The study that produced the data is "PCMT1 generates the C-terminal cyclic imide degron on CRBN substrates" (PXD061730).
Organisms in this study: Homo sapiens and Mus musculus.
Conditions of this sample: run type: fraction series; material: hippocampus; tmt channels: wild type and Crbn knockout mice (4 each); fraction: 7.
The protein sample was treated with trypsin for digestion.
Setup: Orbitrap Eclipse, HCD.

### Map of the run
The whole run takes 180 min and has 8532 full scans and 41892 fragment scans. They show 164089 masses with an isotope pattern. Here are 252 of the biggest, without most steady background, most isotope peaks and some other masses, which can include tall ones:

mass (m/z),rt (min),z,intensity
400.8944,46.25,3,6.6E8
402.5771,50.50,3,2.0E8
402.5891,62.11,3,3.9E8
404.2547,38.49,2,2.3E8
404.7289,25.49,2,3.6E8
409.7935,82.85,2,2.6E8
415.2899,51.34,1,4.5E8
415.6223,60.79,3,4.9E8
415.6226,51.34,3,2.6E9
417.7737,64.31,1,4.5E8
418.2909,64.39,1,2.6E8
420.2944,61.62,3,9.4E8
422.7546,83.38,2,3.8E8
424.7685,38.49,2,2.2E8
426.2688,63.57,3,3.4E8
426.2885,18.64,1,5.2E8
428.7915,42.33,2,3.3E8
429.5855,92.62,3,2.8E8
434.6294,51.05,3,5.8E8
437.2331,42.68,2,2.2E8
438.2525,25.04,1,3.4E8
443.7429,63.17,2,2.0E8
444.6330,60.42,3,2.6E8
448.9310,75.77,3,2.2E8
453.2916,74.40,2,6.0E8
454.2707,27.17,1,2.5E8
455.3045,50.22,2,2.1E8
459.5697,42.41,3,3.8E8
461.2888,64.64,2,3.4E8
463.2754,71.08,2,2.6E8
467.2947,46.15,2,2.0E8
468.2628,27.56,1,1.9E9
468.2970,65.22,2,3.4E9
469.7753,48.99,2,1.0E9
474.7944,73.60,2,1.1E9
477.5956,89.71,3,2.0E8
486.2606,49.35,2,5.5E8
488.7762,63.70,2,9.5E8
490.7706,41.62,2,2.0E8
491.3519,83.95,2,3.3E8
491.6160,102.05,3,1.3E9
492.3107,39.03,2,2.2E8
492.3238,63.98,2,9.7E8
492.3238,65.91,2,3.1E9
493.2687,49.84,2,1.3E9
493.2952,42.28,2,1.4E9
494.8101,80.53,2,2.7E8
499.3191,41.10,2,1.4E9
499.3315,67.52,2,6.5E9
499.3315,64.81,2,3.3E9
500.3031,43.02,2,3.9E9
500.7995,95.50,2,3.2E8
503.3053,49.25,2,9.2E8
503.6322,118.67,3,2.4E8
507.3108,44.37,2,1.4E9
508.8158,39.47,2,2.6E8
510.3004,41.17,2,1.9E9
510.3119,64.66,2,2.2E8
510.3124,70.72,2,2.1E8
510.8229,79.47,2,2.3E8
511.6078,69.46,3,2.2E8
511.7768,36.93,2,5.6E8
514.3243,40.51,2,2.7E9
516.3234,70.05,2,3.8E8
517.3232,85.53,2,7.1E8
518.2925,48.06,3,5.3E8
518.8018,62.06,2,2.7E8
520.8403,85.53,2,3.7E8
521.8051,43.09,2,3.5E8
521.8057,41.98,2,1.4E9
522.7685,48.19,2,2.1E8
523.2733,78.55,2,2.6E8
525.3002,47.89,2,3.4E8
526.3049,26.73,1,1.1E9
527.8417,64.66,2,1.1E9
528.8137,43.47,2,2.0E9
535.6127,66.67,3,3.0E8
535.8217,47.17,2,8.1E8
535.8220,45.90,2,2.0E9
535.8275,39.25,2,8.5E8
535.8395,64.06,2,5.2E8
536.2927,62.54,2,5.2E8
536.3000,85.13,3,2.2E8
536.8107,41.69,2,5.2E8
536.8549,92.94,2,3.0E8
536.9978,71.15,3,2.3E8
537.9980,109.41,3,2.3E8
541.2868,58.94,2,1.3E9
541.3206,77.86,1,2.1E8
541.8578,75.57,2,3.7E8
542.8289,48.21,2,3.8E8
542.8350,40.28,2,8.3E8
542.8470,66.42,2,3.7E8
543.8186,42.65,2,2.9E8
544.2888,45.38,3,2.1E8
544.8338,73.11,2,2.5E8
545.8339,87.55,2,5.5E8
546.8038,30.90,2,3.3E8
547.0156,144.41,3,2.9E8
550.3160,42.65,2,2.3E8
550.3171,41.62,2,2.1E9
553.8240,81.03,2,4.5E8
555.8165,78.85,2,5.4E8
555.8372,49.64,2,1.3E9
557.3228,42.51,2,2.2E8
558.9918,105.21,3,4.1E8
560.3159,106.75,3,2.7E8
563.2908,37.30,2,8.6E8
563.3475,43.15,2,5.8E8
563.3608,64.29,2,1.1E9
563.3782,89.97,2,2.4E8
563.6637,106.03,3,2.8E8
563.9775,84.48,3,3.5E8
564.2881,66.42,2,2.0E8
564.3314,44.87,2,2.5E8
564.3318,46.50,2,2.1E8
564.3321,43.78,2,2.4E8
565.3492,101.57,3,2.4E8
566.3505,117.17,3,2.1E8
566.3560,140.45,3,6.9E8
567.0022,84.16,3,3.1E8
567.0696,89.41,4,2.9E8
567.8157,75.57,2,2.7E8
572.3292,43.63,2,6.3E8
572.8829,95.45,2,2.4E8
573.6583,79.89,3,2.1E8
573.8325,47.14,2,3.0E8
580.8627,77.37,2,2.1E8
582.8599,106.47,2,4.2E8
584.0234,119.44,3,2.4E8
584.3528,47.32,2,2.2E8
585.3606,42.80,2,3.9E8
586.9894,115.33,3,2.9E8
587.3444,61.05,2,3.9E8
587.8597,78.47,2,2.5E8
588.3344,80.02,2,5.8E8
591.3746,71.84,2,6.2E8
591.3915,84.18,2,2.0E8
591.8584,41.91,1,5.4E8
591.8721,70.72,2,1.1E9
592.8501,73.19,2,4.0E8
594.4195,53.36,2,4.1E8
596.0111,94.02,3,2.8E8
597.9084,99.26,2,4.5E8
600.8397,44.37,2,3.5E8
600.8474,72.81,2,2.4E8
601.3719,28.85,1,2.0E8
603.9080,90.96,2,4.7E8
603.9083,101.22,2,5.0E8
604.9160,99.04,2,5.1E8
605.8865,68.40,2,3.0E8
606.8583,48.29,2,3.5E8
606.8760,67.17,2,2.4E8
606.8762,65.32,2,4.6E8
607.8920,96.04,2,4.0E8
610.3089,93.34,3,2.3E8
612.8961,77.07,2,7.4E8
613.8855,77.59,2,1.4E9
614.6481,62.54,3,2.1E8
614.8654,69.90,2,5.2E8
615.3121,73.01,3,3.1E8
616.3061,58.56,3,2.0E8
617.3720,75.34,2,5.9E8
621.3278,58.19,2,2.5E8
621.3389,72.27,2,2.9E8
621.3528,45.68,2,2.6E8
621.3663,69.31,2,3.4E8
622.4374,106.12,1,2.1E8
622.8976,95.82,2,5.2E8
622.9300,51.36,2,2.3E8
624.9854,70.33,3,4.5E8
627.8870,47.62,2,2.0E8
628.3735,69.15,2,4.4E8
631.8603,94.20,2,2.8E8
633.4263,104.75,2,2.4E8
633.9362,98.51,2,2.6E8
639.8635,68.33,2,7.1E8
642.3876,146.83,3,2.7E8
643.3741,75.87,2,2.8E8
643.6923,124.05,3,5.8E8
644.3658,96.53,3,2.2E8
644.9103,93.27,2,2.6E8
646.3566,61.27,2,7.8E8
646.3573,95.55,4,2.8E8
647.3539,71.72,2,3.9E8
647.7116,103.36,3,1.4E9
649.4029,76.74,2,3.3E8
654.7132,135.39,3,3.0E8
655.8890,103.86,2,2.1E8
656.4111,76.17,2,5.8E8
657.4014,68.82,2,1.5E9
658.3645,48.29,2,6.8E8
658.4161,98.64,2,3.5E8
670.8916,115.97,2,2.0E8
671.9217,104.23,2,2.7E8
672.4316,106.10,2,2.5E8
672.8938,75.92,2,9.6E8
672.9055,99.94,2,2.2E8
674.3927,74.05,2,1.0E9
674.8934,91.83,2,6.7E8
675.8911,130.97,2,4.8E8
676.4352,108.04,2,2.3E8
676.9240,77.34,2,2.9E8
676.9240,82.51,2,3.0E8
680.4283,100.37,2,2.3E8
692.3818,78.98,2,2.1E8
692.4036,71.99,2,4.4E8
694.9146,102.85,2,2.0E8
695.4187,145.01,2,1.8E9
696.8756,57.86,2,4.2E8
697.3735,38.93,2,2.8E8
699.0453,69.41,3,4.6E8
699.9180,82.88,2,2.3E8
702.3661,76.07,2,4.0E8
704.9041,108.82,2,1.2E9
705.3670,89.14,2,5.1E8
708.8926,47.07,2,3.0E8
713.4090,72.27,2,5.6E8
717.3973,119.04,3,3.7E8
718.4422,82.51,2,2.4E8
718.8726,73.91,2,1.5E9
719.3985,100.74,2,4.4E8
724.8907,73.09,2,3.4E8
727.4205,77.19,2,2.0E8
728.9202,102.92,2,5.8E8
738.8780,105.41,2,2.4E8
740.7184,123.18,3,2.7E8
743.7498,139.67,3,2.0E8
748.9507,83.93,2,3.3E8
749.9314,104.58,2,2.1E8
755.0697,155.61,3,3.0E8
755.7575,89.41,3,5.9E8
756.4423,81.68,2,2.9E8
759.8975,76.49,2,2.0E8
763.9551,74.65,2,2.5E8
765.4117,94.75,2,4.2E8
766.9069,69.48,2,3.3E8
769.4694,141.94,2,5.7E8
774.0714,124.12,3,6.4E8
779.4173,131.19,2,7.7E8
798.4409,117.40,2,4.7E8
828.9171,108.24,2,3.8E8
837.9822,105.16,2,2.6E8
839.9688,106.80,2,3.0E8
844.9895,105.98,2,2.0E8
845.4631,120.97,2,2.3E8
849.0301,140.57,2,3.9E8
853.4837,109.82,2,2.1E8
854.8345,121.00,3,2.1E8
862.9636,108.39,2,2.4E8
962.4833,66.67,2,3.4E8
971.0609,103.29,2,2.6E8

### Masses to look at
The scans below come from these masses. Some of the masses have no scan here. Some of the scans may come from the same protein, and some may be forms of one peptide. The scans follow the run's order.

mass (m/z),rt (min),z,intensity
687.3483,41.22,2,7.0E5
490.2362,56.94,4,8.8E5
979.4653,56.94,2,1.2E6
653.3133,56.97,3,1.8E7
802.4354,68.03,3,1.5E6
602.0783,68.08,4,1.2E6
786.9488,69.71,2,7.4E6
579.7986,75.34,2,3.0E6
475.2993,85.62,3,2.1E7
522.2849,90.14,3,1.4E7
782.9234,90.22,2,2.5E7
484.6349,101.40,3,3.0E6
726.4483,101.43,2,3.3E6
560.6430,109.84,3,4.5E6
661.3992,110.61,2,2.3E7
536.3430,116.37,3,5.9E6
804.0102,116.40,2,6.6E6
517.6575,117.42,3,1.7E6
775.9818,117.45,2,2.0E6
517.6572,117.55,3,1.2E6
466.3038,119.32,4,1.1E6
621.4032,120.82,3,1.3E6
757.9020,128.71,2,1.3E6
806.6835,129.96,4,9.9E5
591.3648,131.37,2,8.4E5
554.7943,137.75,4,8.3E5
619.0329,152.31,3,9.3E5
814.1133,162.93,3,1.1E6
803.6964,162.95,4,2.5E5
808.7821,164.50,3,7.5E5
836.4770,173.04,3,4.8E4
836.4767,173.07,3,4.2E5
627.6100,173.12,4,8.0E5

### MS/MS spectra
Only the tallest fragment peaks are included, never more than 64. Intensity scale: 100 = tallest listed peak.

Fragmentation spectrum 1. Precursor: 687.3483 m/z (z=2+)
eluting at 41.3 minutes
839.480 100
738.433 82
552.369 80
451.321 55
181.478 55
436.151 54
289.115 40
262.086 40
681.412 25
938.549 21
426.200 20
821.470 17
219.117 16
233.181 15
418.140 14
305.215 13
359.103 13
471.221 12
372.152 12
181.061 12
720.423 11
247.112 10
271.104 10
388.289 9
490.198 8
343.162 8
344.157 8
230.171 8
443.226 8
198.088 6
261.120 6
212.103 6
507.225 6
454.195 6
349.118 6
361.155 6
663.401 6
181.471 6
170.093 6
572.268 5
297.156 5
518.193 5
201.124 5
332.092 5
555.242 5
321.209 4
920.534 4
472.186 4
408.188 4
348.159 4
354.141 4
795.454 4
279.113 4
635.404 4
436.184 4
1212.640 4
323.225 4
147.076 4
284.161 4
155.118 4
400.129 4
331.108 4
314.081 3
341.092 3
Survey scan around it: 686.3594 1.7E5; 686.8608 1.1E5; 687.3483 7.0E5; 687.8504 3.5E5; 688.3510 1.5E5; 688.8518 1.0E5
Sequence: none found

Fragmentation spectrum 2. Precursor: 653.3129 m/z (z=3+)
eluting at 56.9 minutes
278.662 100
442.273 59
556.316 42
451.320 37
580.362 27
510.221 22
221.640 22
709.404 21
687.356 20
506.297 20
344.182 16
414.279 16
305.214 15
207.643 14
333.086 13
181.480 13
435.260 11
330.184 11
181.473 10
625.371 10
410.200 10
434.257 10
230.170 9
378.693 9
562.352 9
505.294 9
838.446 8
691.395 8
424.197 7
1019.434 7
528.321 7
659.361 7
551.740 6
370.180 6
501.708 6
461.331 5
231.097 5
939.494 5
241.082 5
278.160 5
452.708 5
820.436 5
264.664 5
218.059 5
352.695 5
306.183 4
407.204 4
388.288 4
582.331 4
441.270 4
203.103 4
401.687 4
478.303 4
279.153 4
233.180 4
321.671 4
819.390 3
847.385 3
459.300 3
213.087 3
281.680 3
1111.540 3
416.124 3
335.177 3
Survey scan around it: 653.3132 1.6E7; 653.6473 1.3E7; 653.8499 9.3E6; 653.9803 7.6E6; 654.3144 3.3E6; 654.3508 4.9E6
Sequence: [TMTpro]-HNMC[Carbamidomethyl]GDTEEEK[TMTpro]
Chance of being right: 0.99
From: Glutathione S-transferase Mu 5 (Gstm5, P48774)
Ion assignments:
  203.10 int TE-CO
  213.09 int TE-H2O
  218.06 int C[Carbamidomethyl]G
  221.64 b1++
  231.10 int TE
  278.66 b2++
  281.68 y2-H2O++
  305.21 whole tag
  333.09 int C[Carbamidomethyl]GD
  335.18 b3-H2O++
  344.18 b3++
  414.28 a1
  424.20 b4++
  442.27 b1
  451.32 y1
  452.71 b5++
  501.71 b6-NH3++
  510.22 b6++
  528.32 a2
  551.74 b7-H2O++
  556.32 b2
  562.35 y2-H2O
  580.36 y2
  659.36 a3
  687.36 b3
  691.40 y3-H2O
  709.40 y3
  819.39 a4
  820.44 y4-H2O
  838.45 y4
  847.39 b4
  939.49 y5
  1019.43 b6
  1111.54 y7

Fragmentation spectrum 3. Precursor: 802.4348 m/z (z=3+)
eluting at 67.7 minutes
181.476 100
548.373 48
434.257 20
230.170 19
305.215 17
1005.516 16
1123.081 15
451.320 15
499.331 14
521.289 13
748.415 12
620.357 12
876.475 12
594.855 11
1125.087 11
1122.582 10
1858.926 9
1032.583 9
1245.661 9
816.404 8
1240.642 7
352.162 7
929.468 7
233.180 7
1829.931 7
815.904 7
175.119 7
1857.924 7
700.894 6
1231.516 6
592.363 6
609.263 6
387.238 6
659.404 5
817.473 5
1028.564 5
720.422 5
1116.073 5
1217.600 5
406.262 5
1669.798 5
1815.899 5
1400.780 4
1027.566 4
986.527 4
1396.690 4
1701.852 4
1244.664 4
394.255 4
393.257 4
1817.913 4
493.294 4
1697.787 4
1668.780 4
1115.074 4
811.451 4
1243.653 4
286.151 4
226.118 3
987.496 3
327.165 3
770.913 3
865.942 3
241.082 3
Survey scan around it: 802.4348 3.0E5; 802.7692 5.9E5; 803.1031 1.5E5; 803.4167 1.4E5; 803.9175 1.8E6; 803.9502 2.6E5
Sequence: [TMTpro]-ESVQQEPDREQVQPK[TMTpro]
Chance of being right: 0.99
From: Ubiquitin-conjugating enzyme E2 E2 (Ube2e2, Q91W82)
Ion assignments:
  305.22 whole tag
  406.26 a1
  434.26 b1
  451.32 y1
  493.29 a2
  521.29 b2
  548.37 y2
  592.36 a3
  594.86 y7++
  620.36 b3
  659.40 y3-NH3
  700.89 y9++
  720.42 a4
  748.42 b4
  815.90 b11++
  816.40 b11++ isotope
  876.48 b5
  929.47 b13++
  986.53 y14++
  1005.52 b6
  1217.60 b8
  1400.78 y9
  1829.93 a13
  1857.92 b13
  1858.93 b13 isotope

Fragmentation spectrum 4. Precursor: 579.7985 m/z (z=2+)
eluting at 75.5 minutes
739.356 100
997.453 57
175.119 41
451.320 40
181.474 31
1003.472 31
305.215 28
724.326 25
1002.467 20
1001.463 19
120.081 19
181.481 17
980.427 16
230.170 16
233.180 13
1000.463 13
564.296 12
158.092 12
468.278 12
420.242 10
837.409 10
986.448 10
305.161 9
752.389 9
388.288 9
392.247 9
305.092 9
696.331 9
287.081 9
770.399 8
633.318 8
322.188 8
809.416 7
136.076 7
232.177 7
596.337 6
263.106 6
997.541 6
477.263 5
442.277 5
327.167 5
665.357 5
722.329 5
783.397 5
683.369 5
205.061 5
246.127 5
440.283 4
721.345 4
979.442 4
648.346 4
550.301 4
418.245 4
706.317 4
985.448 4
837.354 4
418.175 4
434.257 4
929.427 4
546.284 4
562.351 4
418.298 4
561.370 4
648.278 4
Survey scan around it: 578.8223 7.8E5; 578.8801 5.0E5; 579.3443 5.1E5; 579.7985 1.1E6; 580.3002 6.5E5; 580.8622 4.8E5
Sequence: [TMTpro]-DGSC[Carbamidomethyl]LFR
Chance of being right: 0.99
From: OTU domain-containing protein 4 (Otud4, B2RRE7)
Ion assignments:
  120.08 Imm-F
  158.09 y1-NH3
  175.12 y1
  287.08 int GSC[Carbamidomethyl]-H2O
  305.09 int GSC[Carbamidomethyl]
  305.16 y2-NH3
  305.22 whole tag
  322.19 y2
  392.25 a1
  418.18 int GSC[Carbamidomethyl]L
  418.25 y3-NH3
  420.24 b1
  477.26 b2
  546.28 b3-H2O
  564.30 b3
  696.33 a4
  706.32 b4-H2O
  721.35 y6-H2O
  722.33 y6-NH3
  724.33 b4
  739.36 y6
  809.42 a5
  837.41 b5

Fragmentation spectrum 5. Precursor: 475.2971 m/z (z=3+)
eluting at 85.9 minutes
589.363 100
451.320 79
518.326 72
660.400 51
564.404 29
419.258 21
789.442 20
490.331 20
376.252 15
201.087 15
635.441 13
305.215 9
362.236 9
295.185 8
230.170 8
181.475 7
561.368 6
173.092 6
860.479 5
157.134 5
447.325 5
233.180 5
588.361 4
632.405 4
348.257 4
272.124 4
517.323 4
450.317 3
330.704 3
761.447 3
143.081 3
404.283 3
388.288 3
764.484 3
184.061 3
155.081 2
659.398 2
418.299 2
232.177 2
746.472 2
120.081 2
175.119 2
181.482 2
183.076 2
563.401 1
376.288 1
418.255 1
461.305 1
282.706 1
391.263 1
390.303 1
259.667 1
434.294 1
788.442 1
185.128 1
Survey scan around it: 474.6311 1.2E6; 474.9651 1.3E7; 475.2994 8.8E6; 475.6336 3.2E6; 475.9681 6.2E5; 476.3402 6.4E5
Sequence: [TMTpro]-GGVAAEALK[TMTpro]
Chance of being right: 0.99
From: Large ribosomal subunit protein mL54 (Mrpl54, Q9CPW3)
Ion assignments:
  143.08 int AA
  157.13 int AL-CO
  173.09 int AE-CO
  183.08 int AE-H2O
  185.13 int AL
  201.09 int AE
  272.12 int AAE
  282.71 y2++
  305.22 whole tag
  362.24 b1
  391.26 a2
  419.26 b2
  434.29 y1-NH3
  451.32 y1
  490.33 a3
  518.33 b3
  561.37 a4
  564.40 y2
  589.36 b4
  632.41 a5
  635.44 y3
  660.40 b5
  746.47 y4-H2O
  761.45 a6
  764.48 y4
  789.44 b6
  860.48 b7

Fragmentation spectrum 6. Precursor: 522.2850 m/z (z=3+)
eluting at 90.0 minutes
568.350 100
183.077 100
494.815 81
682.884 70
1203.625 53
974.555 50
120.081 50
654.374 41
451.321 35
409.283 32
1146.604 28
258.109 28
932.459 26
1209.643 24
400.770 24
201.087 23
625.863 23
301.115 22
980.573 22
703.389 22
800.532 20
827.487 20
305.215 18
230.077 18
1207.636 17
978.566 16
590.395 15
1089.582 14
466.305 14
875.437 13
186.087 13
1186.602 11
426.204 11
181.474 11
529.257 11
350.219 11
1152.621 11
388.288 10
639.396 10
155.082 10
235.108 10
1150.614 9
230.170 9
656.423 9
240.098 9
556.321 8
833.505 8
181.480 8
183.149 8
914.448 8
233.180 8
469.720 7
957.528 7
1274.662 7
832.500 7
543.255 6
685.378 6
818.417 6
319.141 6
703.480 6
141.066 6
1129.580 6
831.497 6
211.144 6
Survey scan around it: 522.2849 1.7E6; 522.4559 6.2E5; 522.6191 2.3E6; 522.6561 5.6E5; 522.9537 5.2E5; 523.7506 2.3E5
Sequence: [Acetyl]-SAGGDFGNPLRK[TMTpro]
Chance of being right: 0.99
From: Ras-related protein Rab-6B (Rab6b, P61294) (or a close relative)
Ion assignments:
  120.08 Imm-F
  183.08 b2-H2O
  183.15 int PL-CO
  186.09 int AGG
  201.09 b2
  211.14 int PL
  230.08 int GGD
  240.10 b3-H2O
  258.11 b3
  301.12 int AGGD
  305.22 whole tag
  319.14 int FGN
  400.77 y4-NH3++
  409.28 y4++
  451.32 y1
  466.31 y5++
  494.82 y6++
  568.35 y7++
  590.40 y2-NH3
  625.86 y8++
  654.37 y9++
  682.88 y10++
  703.48 y3-NH3
  800.53 y4-NH3

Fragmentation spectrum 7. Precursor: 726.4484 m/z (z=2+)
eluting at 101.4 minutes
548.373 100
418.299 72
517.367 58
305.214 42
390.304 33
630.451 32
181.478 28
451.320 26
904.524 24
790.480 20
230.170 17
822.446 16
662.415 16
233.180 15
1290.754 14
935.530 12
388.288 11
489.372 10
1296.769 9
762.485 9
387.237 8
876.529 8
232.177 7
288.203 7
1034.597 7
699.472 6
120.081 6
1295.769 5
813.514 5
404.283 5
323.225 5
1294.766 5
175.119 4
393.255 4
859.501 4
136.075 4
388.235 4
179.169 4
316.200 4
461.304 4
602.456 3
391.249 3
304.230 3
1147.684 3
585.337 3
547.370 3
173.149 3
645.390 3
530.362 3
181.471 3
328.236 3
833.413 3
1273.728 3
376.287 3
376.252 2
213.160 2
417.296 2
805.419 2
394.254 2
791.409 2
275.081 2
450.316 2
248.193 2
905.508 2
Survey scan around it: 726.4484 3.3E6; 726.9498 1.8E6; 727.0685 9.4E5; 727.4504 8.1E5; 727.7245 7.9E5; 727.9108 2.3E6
Sequence: [TMTpro]-LVLC[Carbamidomethyl]NPK[TMTpro]
Chance of being right: 0.99
From: TNF receptor-associated factor 3 (Traf3, Q60803)
Ion assignments:
  213.16 int VL
  275.08 int C[Carbamidomethyl]N
  305.21 whole tag
  390.30 a1
  418.30 b1
  451.32 y1
  489.37 a2
  517.37 b2
  530.36 y2-H2O
  548.37 y2
  602.46 a3
  630.45 b3
  645.39 y3-NH3
  662.42 y3
  762.49 a4
  790.48 b4
  805.42 y4-NH3
  822.45 y4
  876.53 a5
  904.52 b5
  935.53 y5
  1034.60 y6

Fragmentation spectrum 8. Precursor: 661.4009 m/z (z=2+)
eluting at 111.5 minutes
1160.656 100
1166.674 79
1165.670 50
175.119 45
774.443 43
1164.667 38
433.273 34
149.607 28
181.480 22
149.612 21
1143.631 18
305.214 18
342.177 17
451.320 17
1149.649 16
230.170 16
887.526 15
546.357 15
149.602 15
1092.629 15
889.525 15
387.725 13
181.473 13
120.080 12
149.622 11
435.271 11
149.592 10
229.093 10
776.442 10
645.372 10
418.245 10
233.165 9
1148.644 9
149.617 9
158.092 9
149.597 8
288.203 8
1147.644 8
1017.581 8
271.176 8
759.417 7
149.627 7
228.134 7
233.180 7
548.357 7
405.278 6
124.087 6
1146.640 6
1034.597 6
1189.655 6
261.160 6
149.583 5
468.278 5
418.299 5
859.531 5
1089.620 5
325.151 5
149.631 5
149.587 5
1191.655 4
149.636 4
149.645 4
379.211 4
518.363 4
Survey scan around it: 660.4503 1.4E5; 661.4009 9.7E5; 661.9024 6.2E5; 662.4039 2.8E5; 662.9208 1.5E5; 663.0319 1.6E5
Sequence: [TMTpro]-QINNIFLR
Chance of being right: 0.99
From: Serine/threonine-protein phosphatase 2A 56 kDa regulatory subunit alpha isoform (Ppp2r5a, Q6PD03) (or a close relative)
Ion assignments:
  120.08 Imm-F
  158.09 y1-NH3
  175.12 y1
  271.18 y2-NH3
  288.20 y2
  305.21 whole tag
  342.18 int INN
  405.28 a1
  418.25 y3-NH3
  433.27 b1
  435.27 y3
  518.36 a2
  546.36 b2
  548.36 y4
  645.37 y5-NH3
  759.42 y6-NH3
  774.44 b4
  776.44 y6
  859.53 a5
  887.53 b5
  889.53 y7
  1034.60 b6

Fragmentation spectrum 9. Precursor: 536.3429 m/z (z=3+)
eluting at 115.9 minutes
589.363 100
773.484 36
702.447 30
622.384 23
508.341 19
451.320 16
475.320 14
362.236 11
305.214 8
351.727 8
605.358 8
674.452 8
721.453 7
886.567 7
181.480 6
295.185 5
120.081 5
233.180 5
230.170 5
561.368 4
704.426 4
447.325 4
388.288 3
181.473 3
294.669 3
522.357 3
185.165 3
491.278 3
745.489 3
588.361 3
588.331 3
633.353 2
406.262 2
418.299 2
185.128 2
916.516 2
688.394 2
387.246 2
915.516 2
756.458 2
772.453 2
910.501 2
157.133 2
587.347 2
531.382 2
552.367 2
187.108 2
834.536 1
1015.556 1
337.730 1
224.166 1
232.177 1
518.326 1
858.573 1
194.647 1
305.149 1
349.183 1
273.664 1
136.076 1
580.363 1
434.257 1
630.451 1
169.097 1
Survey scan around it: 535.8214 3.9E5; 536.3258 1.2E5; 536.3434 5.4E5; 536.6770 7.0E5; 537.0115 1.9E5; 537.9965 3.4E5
Sequence: [TMTpro]-GINIALVNGK[TMTpro]
Chance of being right: 0.99
From: Protein FAM3C (Fam3c, Q91VU0)
Ion assignments:
  157.13 int IA-CO
  185.13 int IA
  305.21 whole tag
  362.24 b1
  447.33 a2
  451.32 y1
  475.32 b2
  508.34 y2
  561.37 a3
  589.36 b3
  605.36 y3-NH3
  622.38 y3
  674.45 a4
  702.45 b4
  704.43 y4-NH3
  721.45 y4
  745.49 a5
  756.46 b5-NH3
  773.48 b5
  834.54 y5
  858.57 a6
  886.57 b6

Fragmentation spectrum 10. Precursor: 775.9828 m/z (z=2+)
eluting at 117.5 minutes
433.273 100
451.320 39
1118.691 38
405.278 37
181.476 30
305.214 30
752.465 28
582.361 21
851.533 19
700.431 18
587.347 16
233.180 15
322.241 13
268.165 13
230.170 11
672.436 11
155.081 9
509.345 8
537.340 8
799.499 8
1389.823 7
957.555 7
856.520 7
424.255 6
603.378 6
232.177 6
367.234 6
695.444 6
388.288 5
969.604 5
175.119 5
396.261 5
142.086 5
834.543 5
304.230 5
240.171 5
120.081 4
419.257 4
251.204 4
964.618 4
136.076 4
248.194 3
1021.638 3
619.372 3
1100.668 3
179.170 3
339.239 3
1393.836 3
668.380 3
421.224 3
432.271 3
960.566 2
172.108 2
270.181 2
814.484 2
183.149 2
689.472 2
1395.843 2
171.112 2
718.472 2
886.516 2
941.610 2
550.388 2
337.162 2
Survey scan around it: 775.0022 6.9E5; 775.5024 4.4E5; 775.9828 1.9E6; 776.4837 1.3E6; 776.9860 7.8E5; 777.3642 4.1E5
Sequence: [TMTpro]-QPGIVGLMK[TMTpro]
Chance of being right: 0.99
From: Thymocyte nuclear protein 1 (Thyn1, Q91YJ3)
Ion assignments:
  155.08 int PG
  171.11 int GI
  268.17 int PGI
  270.18 int GIV
  305.21 whole tag
  367.23 int PGIV
  405.28 a1
  424.26 int PGIVG
  433.27 b1
  451.32 y1
  537.34 int PGIVGL
  582.36 y2
  587.35 b3
  672.44 a4
  695.44 y3
  700.43 b4
  752.47 y4
  799.50 b5
  851.53 y5
  856.52 b6
  941.61 a7
  964.62 y6
  969.60 b7
  1021.64 y7
  1118.69 y8

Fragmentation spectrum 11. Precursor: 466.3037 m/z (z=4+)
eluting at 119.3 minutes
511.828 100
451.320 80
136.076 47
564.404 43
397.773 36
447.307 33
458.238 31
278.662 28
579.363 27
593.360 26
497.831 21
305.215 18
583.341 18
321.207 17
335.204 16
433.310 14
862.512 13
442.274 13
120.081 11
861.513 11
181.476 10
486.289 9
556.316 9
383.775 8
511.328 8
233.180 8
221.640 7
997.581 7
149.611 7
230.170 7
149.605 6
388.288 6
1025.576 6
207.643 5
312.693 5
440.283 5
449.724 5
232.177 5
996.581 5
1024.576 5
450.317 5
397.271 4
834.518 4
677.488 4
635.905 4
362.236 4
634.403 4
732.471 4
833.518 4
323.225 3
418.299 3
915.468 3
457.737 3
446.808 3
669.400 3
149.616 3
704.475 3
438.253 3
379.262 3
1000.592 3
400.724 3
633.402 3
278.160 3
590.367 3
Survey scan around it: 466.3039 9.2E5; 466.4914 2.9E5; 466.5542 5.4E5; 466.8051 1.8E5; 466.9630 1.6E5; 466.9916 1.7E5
Sequence: [TMTpro]-GK[TMTpro]VEYLLK[TMTpro]
Chance of being right: 0.99
From: Chromobox protein homolog 1 (Cbx1, P83917)
Ion assignments:
  136.08 Imm-Y
  305.22 whole tag
  362.24 b1
  397.77 b2++
  433.31 y1-H2O
  447.31 b3++
  451.32 y1
  511.83 b4++
  564.40 y2
  593.36 b5++
  677.49 y3

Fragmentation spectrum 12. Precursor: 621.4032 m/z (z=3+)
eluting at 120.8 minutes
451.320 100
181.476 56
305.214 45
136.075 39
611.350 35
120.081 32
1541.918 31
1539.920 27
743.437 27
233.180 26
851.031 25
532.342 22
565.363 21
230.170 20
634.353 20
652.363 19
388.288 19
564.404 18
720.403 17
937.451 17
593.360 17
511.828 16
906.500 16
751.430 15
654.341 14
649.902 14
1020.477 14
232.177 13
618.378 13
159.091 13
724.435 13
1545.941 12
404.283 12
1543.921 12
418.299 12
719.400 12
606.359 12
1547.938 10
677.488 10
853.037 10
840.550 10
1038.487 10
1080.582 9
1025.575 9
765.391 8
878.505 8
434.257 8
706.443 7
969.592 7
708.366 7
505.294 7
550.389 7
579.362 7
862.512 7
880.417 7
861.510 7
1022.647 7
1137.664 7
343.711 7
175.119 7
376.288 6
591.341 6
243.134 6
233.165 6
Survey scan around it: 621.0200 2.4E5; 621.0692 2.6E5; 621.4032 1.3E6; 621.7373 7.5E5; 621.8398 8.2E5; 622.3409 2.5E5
Same neutral mass as scan 11, in a different charge state, but 2 min later. Shared peaks include scan 11's b4++, b5++, y1, y2 and y3.
Sequence: [TMTpro]-GK[TMTpro]VEYLLK[TMTpro]
Chance of being right: 0.99
From: Chromobox protein homolog 1 (Cbx1, P83917)
Ion assignments:
  136.08 Imm-Y
  305.21 whole tag
  451.32 y1
  511.83 b4++
  564.40 y2
  593.36 b5++
  649.90 b6++
  677.49 y3
  706.44 b7++
  840.55 y4
  969.59 y5
  1022.65 b4

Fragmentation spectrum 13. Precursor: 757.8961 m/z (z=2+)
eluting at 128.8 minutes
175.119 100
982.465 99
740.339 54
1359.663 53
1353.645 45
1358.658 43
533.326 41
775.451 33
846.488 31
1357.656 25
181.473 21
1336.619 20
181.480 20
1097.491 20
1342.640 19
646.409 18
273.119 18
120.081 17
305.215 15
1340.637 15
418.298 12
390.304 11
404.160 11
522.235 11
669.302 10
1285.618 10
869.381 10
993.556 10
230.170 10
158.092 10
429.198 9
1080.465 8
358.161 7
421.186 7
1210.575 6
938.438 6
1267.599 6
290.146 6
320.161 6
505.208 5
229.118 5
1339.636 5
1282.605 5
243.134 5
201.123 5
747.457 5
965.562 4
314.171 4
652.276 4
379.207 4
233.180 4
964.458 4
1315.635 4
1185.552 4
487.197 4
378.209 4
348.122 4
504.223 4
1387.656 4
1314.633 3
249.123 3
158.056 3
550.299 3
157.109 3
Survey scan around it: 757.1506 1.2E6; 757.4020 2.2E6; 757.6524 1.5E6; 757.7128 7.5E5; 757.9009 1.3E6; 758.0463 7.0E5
Sequence: [TMTpro]-LDIEAFTMDR
Chance of being right: 0.99
From: Argininosuccinate synthase (Ass1, P16460)
Ion assignments:
  120.08 Imm-F
  157.11 y1-H2O
  158.09 y1-NH3
  175.12 y1
  201.12 int DI-CO
  229.12 int DI
  243.13 int IE
  249.12 int FT
  273.12 y2-NH3
  290.15 y2
  305.22 whole tag
  314.17 int IEA
  320.16 int AFT
  348.12 int TMD
  358.16 int DIE
  390.30 a1
  404.16 y3-NH3
  418.30 b1
  421.19 y3
  429.20 int DIEA
  504.22 y4-H2O
  505.21 y4-NH3
  522.24 y4
  533.33 b2
  646.41 b3
  652.28 y5-NH3
  669.30 y5
  740.34 y6
  747.46 a4
  775.45 b4
  846.49 b5
  869.38 y7
  964.46 y8-H2O
  965.56 a6
  982.47 y8
  993.56 b6
  1080.47 y9-NH3
  1097.49 y9

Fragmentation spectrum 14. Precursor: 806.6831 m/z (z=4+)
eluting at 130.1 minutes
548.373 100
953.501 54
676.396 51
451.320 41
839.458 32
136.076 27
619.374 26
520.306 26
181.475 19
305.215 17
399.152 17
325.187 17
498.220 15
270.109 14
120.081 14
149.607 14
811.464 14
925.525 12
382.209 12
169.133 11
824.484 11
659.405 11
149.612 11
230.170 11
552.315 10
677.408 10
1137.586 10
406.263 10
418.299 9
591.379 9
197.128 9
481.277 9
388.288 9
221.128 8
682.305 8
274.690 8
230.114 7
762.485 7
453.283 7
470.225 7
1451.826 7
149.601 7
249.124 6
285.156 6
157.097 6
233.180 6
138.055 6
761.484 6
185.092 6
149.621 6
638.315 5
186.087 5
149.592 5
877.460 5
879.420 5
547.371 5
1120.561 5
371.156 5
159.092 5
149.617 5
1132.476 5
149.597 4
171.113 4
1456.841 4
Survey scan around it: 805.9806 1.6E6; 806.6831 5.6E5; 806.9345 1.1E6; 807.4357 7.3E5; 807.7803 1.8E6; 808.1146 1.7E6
Sequence: [TMTpro]-TNVGYNPSPGDEVPVQGVAITFEPK[TMTpro]
Chance of being right: 0.99
From: Voltage-dependent L-type calcium channel subunit beta-1 (Cacnb1, Q8R3Z5)
Ion assignments:
  120.08 Imm-F
  136.08 Imm-Y
  157.10 int VG
  169.13 int VP-CO
  171.11 int VA
  185.09 int PS
  186.09 int QG
  197.13 int VP
  221.13 int TF-CO
  249.12 int TF
  270.11 int PGD
  274.69 y2++
  285.16 int VQG
  305.22 whole tag
  325.19 int PVQ
  382.21 int PVQG
  399.15 int PGDE
  406.26 b1
  451.32 y1
  481.28 int PVQGV
  498.22 int PGDEV
  520.31 b2
  548.37 y2
  552.32 int PVQGVA
  591.38 a3
  619.37 b3
  659.41 y3-H2O
  676.40 b4
  811.46 a5
  824.48 y4
  839.46 b5
  925.53 y5
  953.50 b6
  1120.56 b8-NH3
  1137.59 b8

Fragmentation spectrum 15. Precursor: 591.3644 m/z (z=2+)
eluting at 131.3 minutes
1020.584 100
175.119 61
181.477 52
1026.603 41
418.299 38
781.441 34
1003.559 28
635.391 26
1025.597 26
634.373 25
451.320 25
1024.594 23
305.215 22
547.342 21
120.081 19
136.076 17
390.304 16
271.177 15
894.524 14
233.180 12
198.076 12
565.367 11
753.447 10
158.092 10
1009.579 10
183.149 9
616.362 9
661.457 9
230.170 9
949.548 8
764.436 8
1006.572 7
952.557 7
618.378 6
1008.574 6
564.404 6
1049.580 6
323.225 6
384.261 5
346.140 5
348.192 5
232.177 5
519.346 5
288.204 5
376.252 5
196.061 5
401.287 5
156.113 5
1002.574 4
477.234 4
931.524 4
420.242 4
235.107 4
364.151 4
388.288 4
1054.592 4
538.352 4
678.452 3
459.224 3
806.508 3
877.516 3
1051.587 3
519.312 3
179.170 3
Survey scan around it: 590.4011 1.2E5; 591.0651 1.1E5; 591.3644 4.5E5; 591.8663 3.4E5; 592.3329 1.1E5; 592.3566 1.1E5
Sequence: [TMTpro]-LESFLLR
Chance of being right: 0.99
From: Ral guanine nucleotide dissociation stimulator-like 2 (Rgl2, Q61193)
Ion assignments:
  120.08 Imm-F
  158.09 y1-NH3
  175.12 y1
  271.18 y2-NH3
  288.20 y2
  305.22 whole tag
  346.14 int ESF-H2O
  348.19 int SFL
  364.15 int ESF
  384.26 y3-NH3
  390.30 a1
  401.29 y3
  418.30 b1
  477.23 int ESFL
  519.35 a2
  547.34 b2
  616.36 b3-H2O
  634.37 b3
  635.39 y5
  753.45 a4
  764.44 y6
  781.44 b4
  894.52 b5

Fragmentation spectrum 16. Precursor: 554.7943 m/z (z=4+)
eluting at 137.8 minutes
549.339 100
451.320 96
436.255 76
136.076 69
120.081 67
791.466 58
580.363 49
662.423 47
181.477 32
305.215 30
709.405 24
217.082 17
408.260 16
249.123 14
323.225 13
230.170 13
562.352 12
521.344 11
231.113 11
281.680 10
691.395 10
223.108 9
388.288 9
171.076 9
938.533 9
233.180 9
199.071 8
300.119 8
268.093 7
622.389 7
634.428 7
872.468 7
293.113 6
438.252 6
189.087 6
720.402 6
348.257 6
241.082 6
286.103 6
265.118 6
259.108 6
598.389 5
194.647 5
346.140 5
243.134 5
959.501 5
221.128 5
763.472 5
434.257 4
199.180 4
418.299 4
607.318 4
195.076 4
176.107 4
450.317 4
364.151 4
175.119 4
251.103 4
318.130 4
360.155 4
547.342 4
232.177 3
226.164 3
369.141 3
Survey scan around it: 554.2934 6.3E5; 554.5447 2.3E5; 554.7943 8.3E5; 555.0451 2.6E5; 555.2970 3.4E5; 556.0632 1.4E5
Sequence: [TMTpro]-MLLEFTDTSYEEK[TMTpro] with an M+2 precursor
Chance of being right: 0.99
From: Glutathione S-transferase Mu 5 (Gstm5, P48774)
Ion assignments:
  120.08 Imm-F
  136.08 Imm-Y
  171.08 int TS-H2O
  189.09 int TS
  199.07 int TD-H2O
  217.08 int TD
  221.13 int FT-CO
  223.11 int SY-CO
  226.16 y1++
  231.11 int FT-H2O
  243.13 int LE
  249.12 int FT
  251.10 int SY
  265.12 int YE-CO
  281.68 y2-H2O++
  293.11 int YE
  300.12 int TDT-H2O
  305.22 whole tag
  318.13 int TDT
  346.14 int FTD-H2O
  364.15 int FTD
  408.26 a1
  436.26 b1
  451.32 y1
  521.34 a2
  549.34 b2
  562.35 y2-H2O
  580.36 y2
  634.43 a3
  662.42 b3
  691.40 y3-H2O
  709.41 y3
  763.47 a4
  791.47 b4
  872.47 y4
  938.53 b5
  959.50 y5

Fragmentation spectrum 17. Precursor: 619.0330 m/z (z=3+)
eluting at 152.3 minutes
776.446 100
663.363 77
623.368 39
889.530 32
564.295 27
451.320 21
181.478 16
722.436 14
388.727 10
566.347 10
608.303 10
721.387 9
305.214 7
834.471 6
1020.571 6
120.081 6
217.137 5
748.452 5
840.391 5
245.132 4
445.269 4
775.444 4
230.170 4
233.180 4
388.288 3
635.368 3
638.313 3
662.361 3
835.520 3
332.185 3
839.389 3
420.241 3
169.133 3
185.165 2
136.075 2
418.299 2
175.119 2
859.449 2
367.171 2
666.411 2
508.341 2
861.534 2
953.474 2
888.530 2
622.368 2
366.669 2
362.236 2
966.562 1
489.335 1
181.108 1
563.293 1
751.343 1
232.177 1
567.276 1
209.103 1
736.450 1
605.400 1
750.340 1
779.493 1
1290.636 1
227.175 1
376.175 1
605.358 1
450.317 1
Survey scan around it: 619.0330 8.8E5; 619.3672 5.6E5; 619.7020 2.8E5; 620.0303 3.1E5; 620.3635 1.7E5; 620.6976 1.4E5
Sequence: [TMTpro]-GSDVIIMLVGN[Deamidated]K[TMTpro]
Chance of being right: 0.99
From: Ras-related protein Rab-6B (Rab6b, P61294) (or a close relative)
Ion assignments:
  217.14 int IM-CO
  227.18 int II
  245.13 int IM
  305.21 whole tag
  362.24 b1
  451.32 y1
  564.30 b3
  566.35 y2
  605.36 y3-H2O
  623.37 y3
  635.37 a4
  663.36 b4
  722.44 y4
  748.45 a5
  776.45 b5
  835.52 y5
  861.53 a6
  889.53 b6
  966.56 y6
  1020.57 b7

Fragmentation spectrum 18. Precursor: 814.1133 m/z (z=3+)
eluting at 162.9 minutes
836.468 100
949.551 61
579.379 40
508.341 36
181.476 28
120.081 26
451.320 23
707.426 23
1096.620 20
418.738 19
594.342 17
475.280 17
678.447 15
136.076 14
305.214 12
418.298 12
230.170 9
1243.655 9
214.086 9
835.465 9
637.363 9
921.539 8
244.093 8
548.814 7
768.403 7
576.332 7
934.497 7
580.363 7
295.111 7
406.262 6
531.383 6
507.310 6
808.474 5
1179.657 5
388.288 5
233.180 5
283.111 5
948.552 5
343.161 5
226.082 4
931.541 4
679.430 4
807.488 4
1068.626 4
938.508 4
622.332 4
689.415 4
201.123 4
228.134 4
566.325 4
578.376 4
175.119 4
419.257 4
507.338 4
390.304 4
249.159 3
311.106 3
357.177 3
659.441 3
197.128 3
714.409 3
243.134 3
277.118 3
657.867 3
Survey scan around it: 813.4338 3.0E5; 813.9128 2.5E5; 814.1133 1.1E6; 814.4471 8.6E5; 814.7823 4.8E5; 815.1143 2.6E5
Sequence: [TMTpro]-TTSLELFM[Oxidation]YLNEVAGK[TMTpro]
Chance of being right: 0.99
From: Argininosuccinate synthase (Ass1, P16460)
Ion assignments:
  120.08 Imm-F
  136.08 Imm-Y
  201.12 int SL
  226.08 int NE-H2O
  228.13 int LN
  243.13 int LE
  244.09 int NE
  283.11 int M[Oxidation]Y-CO
  295.11 int FM[Oxidation]
  305.21 whole tag
  311.11 int M[Oxidation]Y
  343.16 int NEV
  357.18 int LNE
  406.26 b1
  451.32 y1
  507.31 b2
  508.34 y2
  576.33 b3-H2O
  579.38 y3
  594.34 b3
  678.45 y4
  679.43 a4
  689.42 b4-H2O
  707.43 b4
  807.49 y5
  808.47 a5
  836.47 b5
  921.54 y6
  931.54 b6-H2O
  949.55 b6
  1068.63 a7
  1096.62 b7
  1179.66 b8-CH4SO
  1243.66 b8

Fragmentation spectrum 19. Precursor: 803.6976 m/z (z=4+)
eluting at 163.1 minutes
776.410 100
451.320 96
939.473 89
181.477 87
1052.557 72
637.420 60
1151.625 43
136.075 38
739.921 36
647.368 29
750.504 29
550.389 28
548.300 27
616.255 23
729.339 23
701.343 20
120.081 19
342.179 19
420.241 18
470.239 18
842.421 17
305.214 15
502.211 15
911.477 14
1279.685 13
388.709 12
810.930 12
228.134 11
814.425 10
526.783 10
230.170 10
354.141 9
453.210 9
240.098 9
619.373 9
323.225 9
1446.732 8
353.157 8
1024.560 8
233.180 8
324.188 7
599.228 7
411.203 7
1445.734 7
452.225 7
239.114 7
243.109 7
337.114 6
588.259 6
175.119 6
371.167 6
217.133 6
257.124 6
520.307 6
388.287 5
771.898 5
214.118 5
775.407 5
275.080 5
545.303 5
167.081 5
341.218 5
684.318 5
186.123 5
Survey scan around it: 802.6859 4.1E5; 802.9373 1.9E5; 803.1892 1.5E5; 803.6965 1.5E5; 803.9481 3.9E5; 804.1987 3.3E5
Sequence: [TMTpro]-DQVEYLVQQNVIPPFC[Carbamidomethyl]NLLSVK[TMTpro]
Chance of being right: 0.99
From: Importin subunit alpha-4 (Kpna3, O35344)
Ion assignments:
  120.08 Imm-F
  136.08 Imm-Y
  186.12 int NV-CO
  214.12 int NV
  228.13 int QV
  243.11 int QN
  257.12 int QQ
  275.08 int C[Carbamidomethyl]N
  305.21 whole tag
  341.22 int LVQ
  342.18 int QNV
  371.17 int QQN
  420.24 b1
  451.32 y1
  470.24 int VQQN
  502.21 int PPFC[Carbamidomethyl]
  520.31 a2
  548.30 b2
  550.39 y2
  616.26 int PPFC[Carbamidomethyl]N
  619.37 a3
  637.42 y3
  647.37 b3
  729.34 int PPFC[Carbamidomethyl]NL
  739.92 y10++
  750.50 y4
  776.41 b4
  911.48 a5
  939.47 b5
  1024.56 a6
  1052.56 b6
  1151.63 b7
  1279.69 b8

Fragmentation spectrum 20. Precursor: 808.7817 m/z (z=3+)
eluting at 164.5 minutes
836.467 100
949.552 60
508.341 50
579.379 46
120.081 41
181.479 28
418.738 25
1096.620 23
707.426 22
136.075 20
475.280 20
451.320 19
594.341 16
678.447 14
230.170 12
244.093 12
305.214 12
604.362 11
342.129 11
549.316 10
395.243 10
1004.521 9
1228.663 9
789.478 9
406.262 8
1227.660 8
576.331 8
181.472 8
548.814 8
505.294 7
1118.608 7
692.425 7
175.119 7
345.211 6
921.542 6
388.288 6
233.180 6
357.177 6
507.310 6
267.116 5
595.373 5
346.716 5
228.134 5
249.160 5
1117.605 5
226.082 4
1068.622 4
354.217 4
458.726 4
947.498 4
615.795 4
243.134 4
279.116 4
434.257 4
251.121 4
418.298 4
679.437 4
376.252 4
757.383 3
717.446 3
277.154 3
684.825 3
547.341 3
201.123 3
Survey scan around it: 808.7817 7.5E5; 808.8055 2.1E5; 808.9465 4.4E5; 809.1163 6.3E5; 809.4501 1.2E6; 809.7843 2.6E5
Against scan 18, this peptide measures about 15.99 Da lighter. The peaks in common include scan 18's b4, b5, b6, b7, y1, y2, y3 and y4. Moved by the same mass: scan 18's b8 to 1227.66.
Sequence: [TMTpro]-TTSLELFMYLNEVAGK[TMTpro]
Chance of being right: 0.99
From: Argininosuccinate synthase (Ass1, P16460)
Ion assignments:
  120.08 Imm-F
  136.08 Imm-Y
  201.12 int SL
  226.08 int NE-H2O
  228.13 int LN
  243.13 int LE
  244.09 int NE
  249.16 int YL-CO
  251.12 int FM-CO
  277.15 int YL
  279.12 int FM
  305.21 whole tag
  357.18 int LNE
  395.24 y5-H2O++
  406.26 b1
  451.32 y1
  507.31 b2
  508.34 y2
  576.33 b3-H2O
  579.38 y3
  594.34 b3
  678.45 y4
  707.43 b4
  789.48 y5-H2O
  836.47 b5
  949.55 b6
  1068.62 a7
  1096.62 b7
  1227.66 b8
  1228.66 b8 isotope

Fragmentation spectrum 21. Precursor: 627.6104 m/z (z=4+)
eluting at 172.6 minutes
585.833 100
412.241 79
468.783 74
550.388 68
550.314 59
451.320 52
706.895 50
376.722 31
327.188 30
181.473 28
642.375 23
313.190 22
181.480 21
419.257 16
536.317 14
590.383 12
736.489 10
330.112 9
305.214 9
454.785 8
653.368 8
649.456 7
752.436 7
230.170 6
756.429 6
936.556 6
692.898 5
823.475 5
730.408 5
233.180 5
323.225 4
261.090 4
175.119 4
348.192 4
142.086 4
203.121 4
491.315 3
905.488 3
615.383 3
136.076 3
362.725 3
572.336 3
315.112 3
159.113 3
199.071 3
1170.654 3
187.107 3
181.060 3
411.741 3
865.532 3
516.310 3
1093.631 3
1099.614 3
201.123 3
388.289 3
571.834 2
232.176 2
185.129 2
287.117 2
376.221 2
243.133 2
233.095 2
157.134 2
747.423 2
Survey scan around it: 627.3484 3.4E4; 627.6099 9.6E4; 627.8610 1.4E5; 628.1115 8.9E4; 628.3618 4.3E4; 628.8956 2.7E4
Sequence: [TMTpro]-NPHVALYALEVMESVVK[TMTpro]
Chance of being right: 0.99
From: Hepatocyte growth factor-regulated tyrosine kinase substrate (Hgs, Q99LI8)
Ion assignments:
  136.08 Imm-Y
  157.13 int AL-CO
  159.11 int SV-CO
  185.13 int AL
  187.11 int SV
  233.10 int ME-CO
  243.13 int LE
  261.09 int ME
  305.21 whole tag
  327.19 b3++
  348.19 int ALY
  376.72 b4++
  412.24 b5++
  419.26 b1
  451.32 y1
  468.78 b6++
  516.31 b2
  550.31 b7++
  550.39 y2
  585.83 b8++
  642.38 b9++
  649.46 y3
  653.37 b3
  706.90 b10++
  736.49 y4
  747.42 b11-H2O++
  752.44 b4
  756.43 b11++
  823.48 b5
  865.53 y5
  936.56 b6
  1099.61 b7
  1170.65 b8

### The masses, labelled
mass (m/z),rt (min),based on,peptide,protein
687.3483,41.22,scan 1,unlabelled,-
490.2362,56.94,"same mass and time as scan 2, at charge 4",[TMTpro]-HNMC[Carbamidomethyl]GDTEEEK[TMTpro],Gstm5
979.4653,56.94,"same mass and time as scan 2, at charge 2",[TMTpro]-HNMC[Carbamidomethyl]GDTEEEK[TMTpro],Gstm5
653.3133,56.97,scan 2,[TMTpro]-HNMC[Carbamidomethyl]GDTEEEK[TMTpro],Gstm5
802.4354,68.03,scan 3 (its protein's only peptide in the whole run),[TMTpro]-ESVQQEPDREQVQPK[TMTpro],Ube2e2 (rests on one peptide)
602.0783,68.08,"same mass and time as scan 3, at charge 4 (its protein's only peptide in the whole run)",[TMTpro]-ESVQQEPDREQVQPK[TMTpro],Ube2e2 (rests on one peptide)
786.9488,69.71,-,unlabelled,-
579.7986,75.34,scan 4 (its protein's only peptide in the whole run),[TMTpro]-DGSC[Carbamidomethyl]LFR,Otud4 (rests on one peptide)
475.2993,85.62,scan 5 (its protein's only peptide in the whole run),[TMTpro]-GGVAAEALK[TMTpro],Mrpl54 (rests on one peptide)
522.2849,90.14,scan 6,[Acetyl]-SAGGDFGNPLRK[TMTpro],Rab6b (or a close relative)
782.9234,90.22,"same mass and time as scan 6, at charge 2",[Acetyl]-SAGGDFGNPLRK[TMTpro],Rab6b (or a close relative)
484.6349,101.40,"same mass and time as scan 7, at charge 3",[TMTpro]-LVLC[Carbamidomethyl]NPK[TMTpro],Traf3
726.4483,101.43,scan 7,[TMTpro]-LVLC[Carbamidomethyl]NPK[TMTpro],Traf3
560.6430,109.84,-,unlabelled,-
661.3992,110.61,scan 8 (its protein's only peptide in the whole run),[TMTpro]-QINNIFLR,Ppp2r5a (or a close relative) (rests on one peptide)
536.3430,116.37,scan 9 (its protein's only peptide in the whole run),[TMTpro]-GINIALVNGK[TMTpro],Fam3c (rests on one peptide)
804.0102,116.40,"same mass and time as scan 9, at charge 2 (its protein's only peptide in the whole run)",[TMTpro]-GINIALVNGK[TMTpro],Fam3c (rests on one peptide)
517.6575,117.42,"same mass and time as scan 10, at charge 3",[TMTpro]-QPGIVGLMK[TMTpro],Thyn1
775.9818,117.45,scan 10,[TMTpro]-QPGIVGLMK[TMTpro],Thyn1
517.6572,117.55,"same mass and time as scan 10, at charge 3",[TMTpro]-QPGIVGLMK[TMTpro],Thyn1
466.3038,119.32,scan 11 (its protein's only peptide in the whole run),[TMTpro]-GK[TMTpro]VEYLLK[TMTpro],Cbx1 (rests on one peptide)
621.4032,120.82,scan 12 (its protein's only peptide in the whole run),[TMTpro]-GK[TMTpro]VEYLLK[TMTpro],Cbx1 (rests on one peptide)
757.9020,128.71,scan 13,[TMTpro]-LDIEAFTMDR,Ass1
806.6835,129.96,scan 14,[TMTpro]-TNVGYNPSPGDEVPVQGVAITFEPK[TMTpro],Cacnb1
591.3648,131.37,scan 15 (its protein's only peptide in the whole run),[TMTpro]-LESFLLR,Rgl2 (rests on one peptide)
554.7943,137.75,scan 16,[TMTpro]-MLLEFTDTSYEEK[TMTpro] with an M+2 precursor,Gstm5
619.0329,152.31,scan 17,[TMTpro]-GSDVIIMLVGN[Deamidated]K[TMTpro],Rab6b (or a close relative)
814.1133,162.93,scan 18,[TMTpro]-TTSLELFM[Oxidation]YLNEVAGK[TMTpro],Ass1
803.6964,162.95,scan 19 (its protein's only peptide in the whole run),[TMTpro]-DQVEYLVQQNVIPPFC[Carbamidomethyl]NLLSVK[TMTpro],Kpna3 (rests on one peptide)
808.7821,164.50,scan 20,[TMTpro]-TTSLELFMYLNEVAGK[TMTpro],Ass1
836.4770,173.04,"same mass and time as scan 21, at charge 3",[TMTpro]-NPHVALYALEVMESVVK[TMTpro],Hgs
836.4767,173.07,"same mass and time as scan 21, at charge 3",[TMTpro]-NPHVALYALEVMESVVK[TMTpro],Hgs
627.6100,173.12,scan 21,[TMTpro]-NPHVALYALEVMESVVK[TMTpro],Hgs

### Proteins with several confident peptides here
- Scans 2 and 16: 2 peptides of Glutathione S-transferase Mu 5 (Gstm5, P48774). These scans cover residues 22-34 and 87-97 of its 224 residues.
- Scans 6 and 17: 2 peptides of Ras-related protein Rab-6B (Rab6b, P61294). These scans cover residues 2-13 and 116-127 of its 208 residues. Each could also come from a close relative.
- Scans 13, 18 and 20: 2 peptides of Argininosuccinate synthase (Ass1, P16460). These scans cover residues 245-260 and 295-304 of its 412 residues.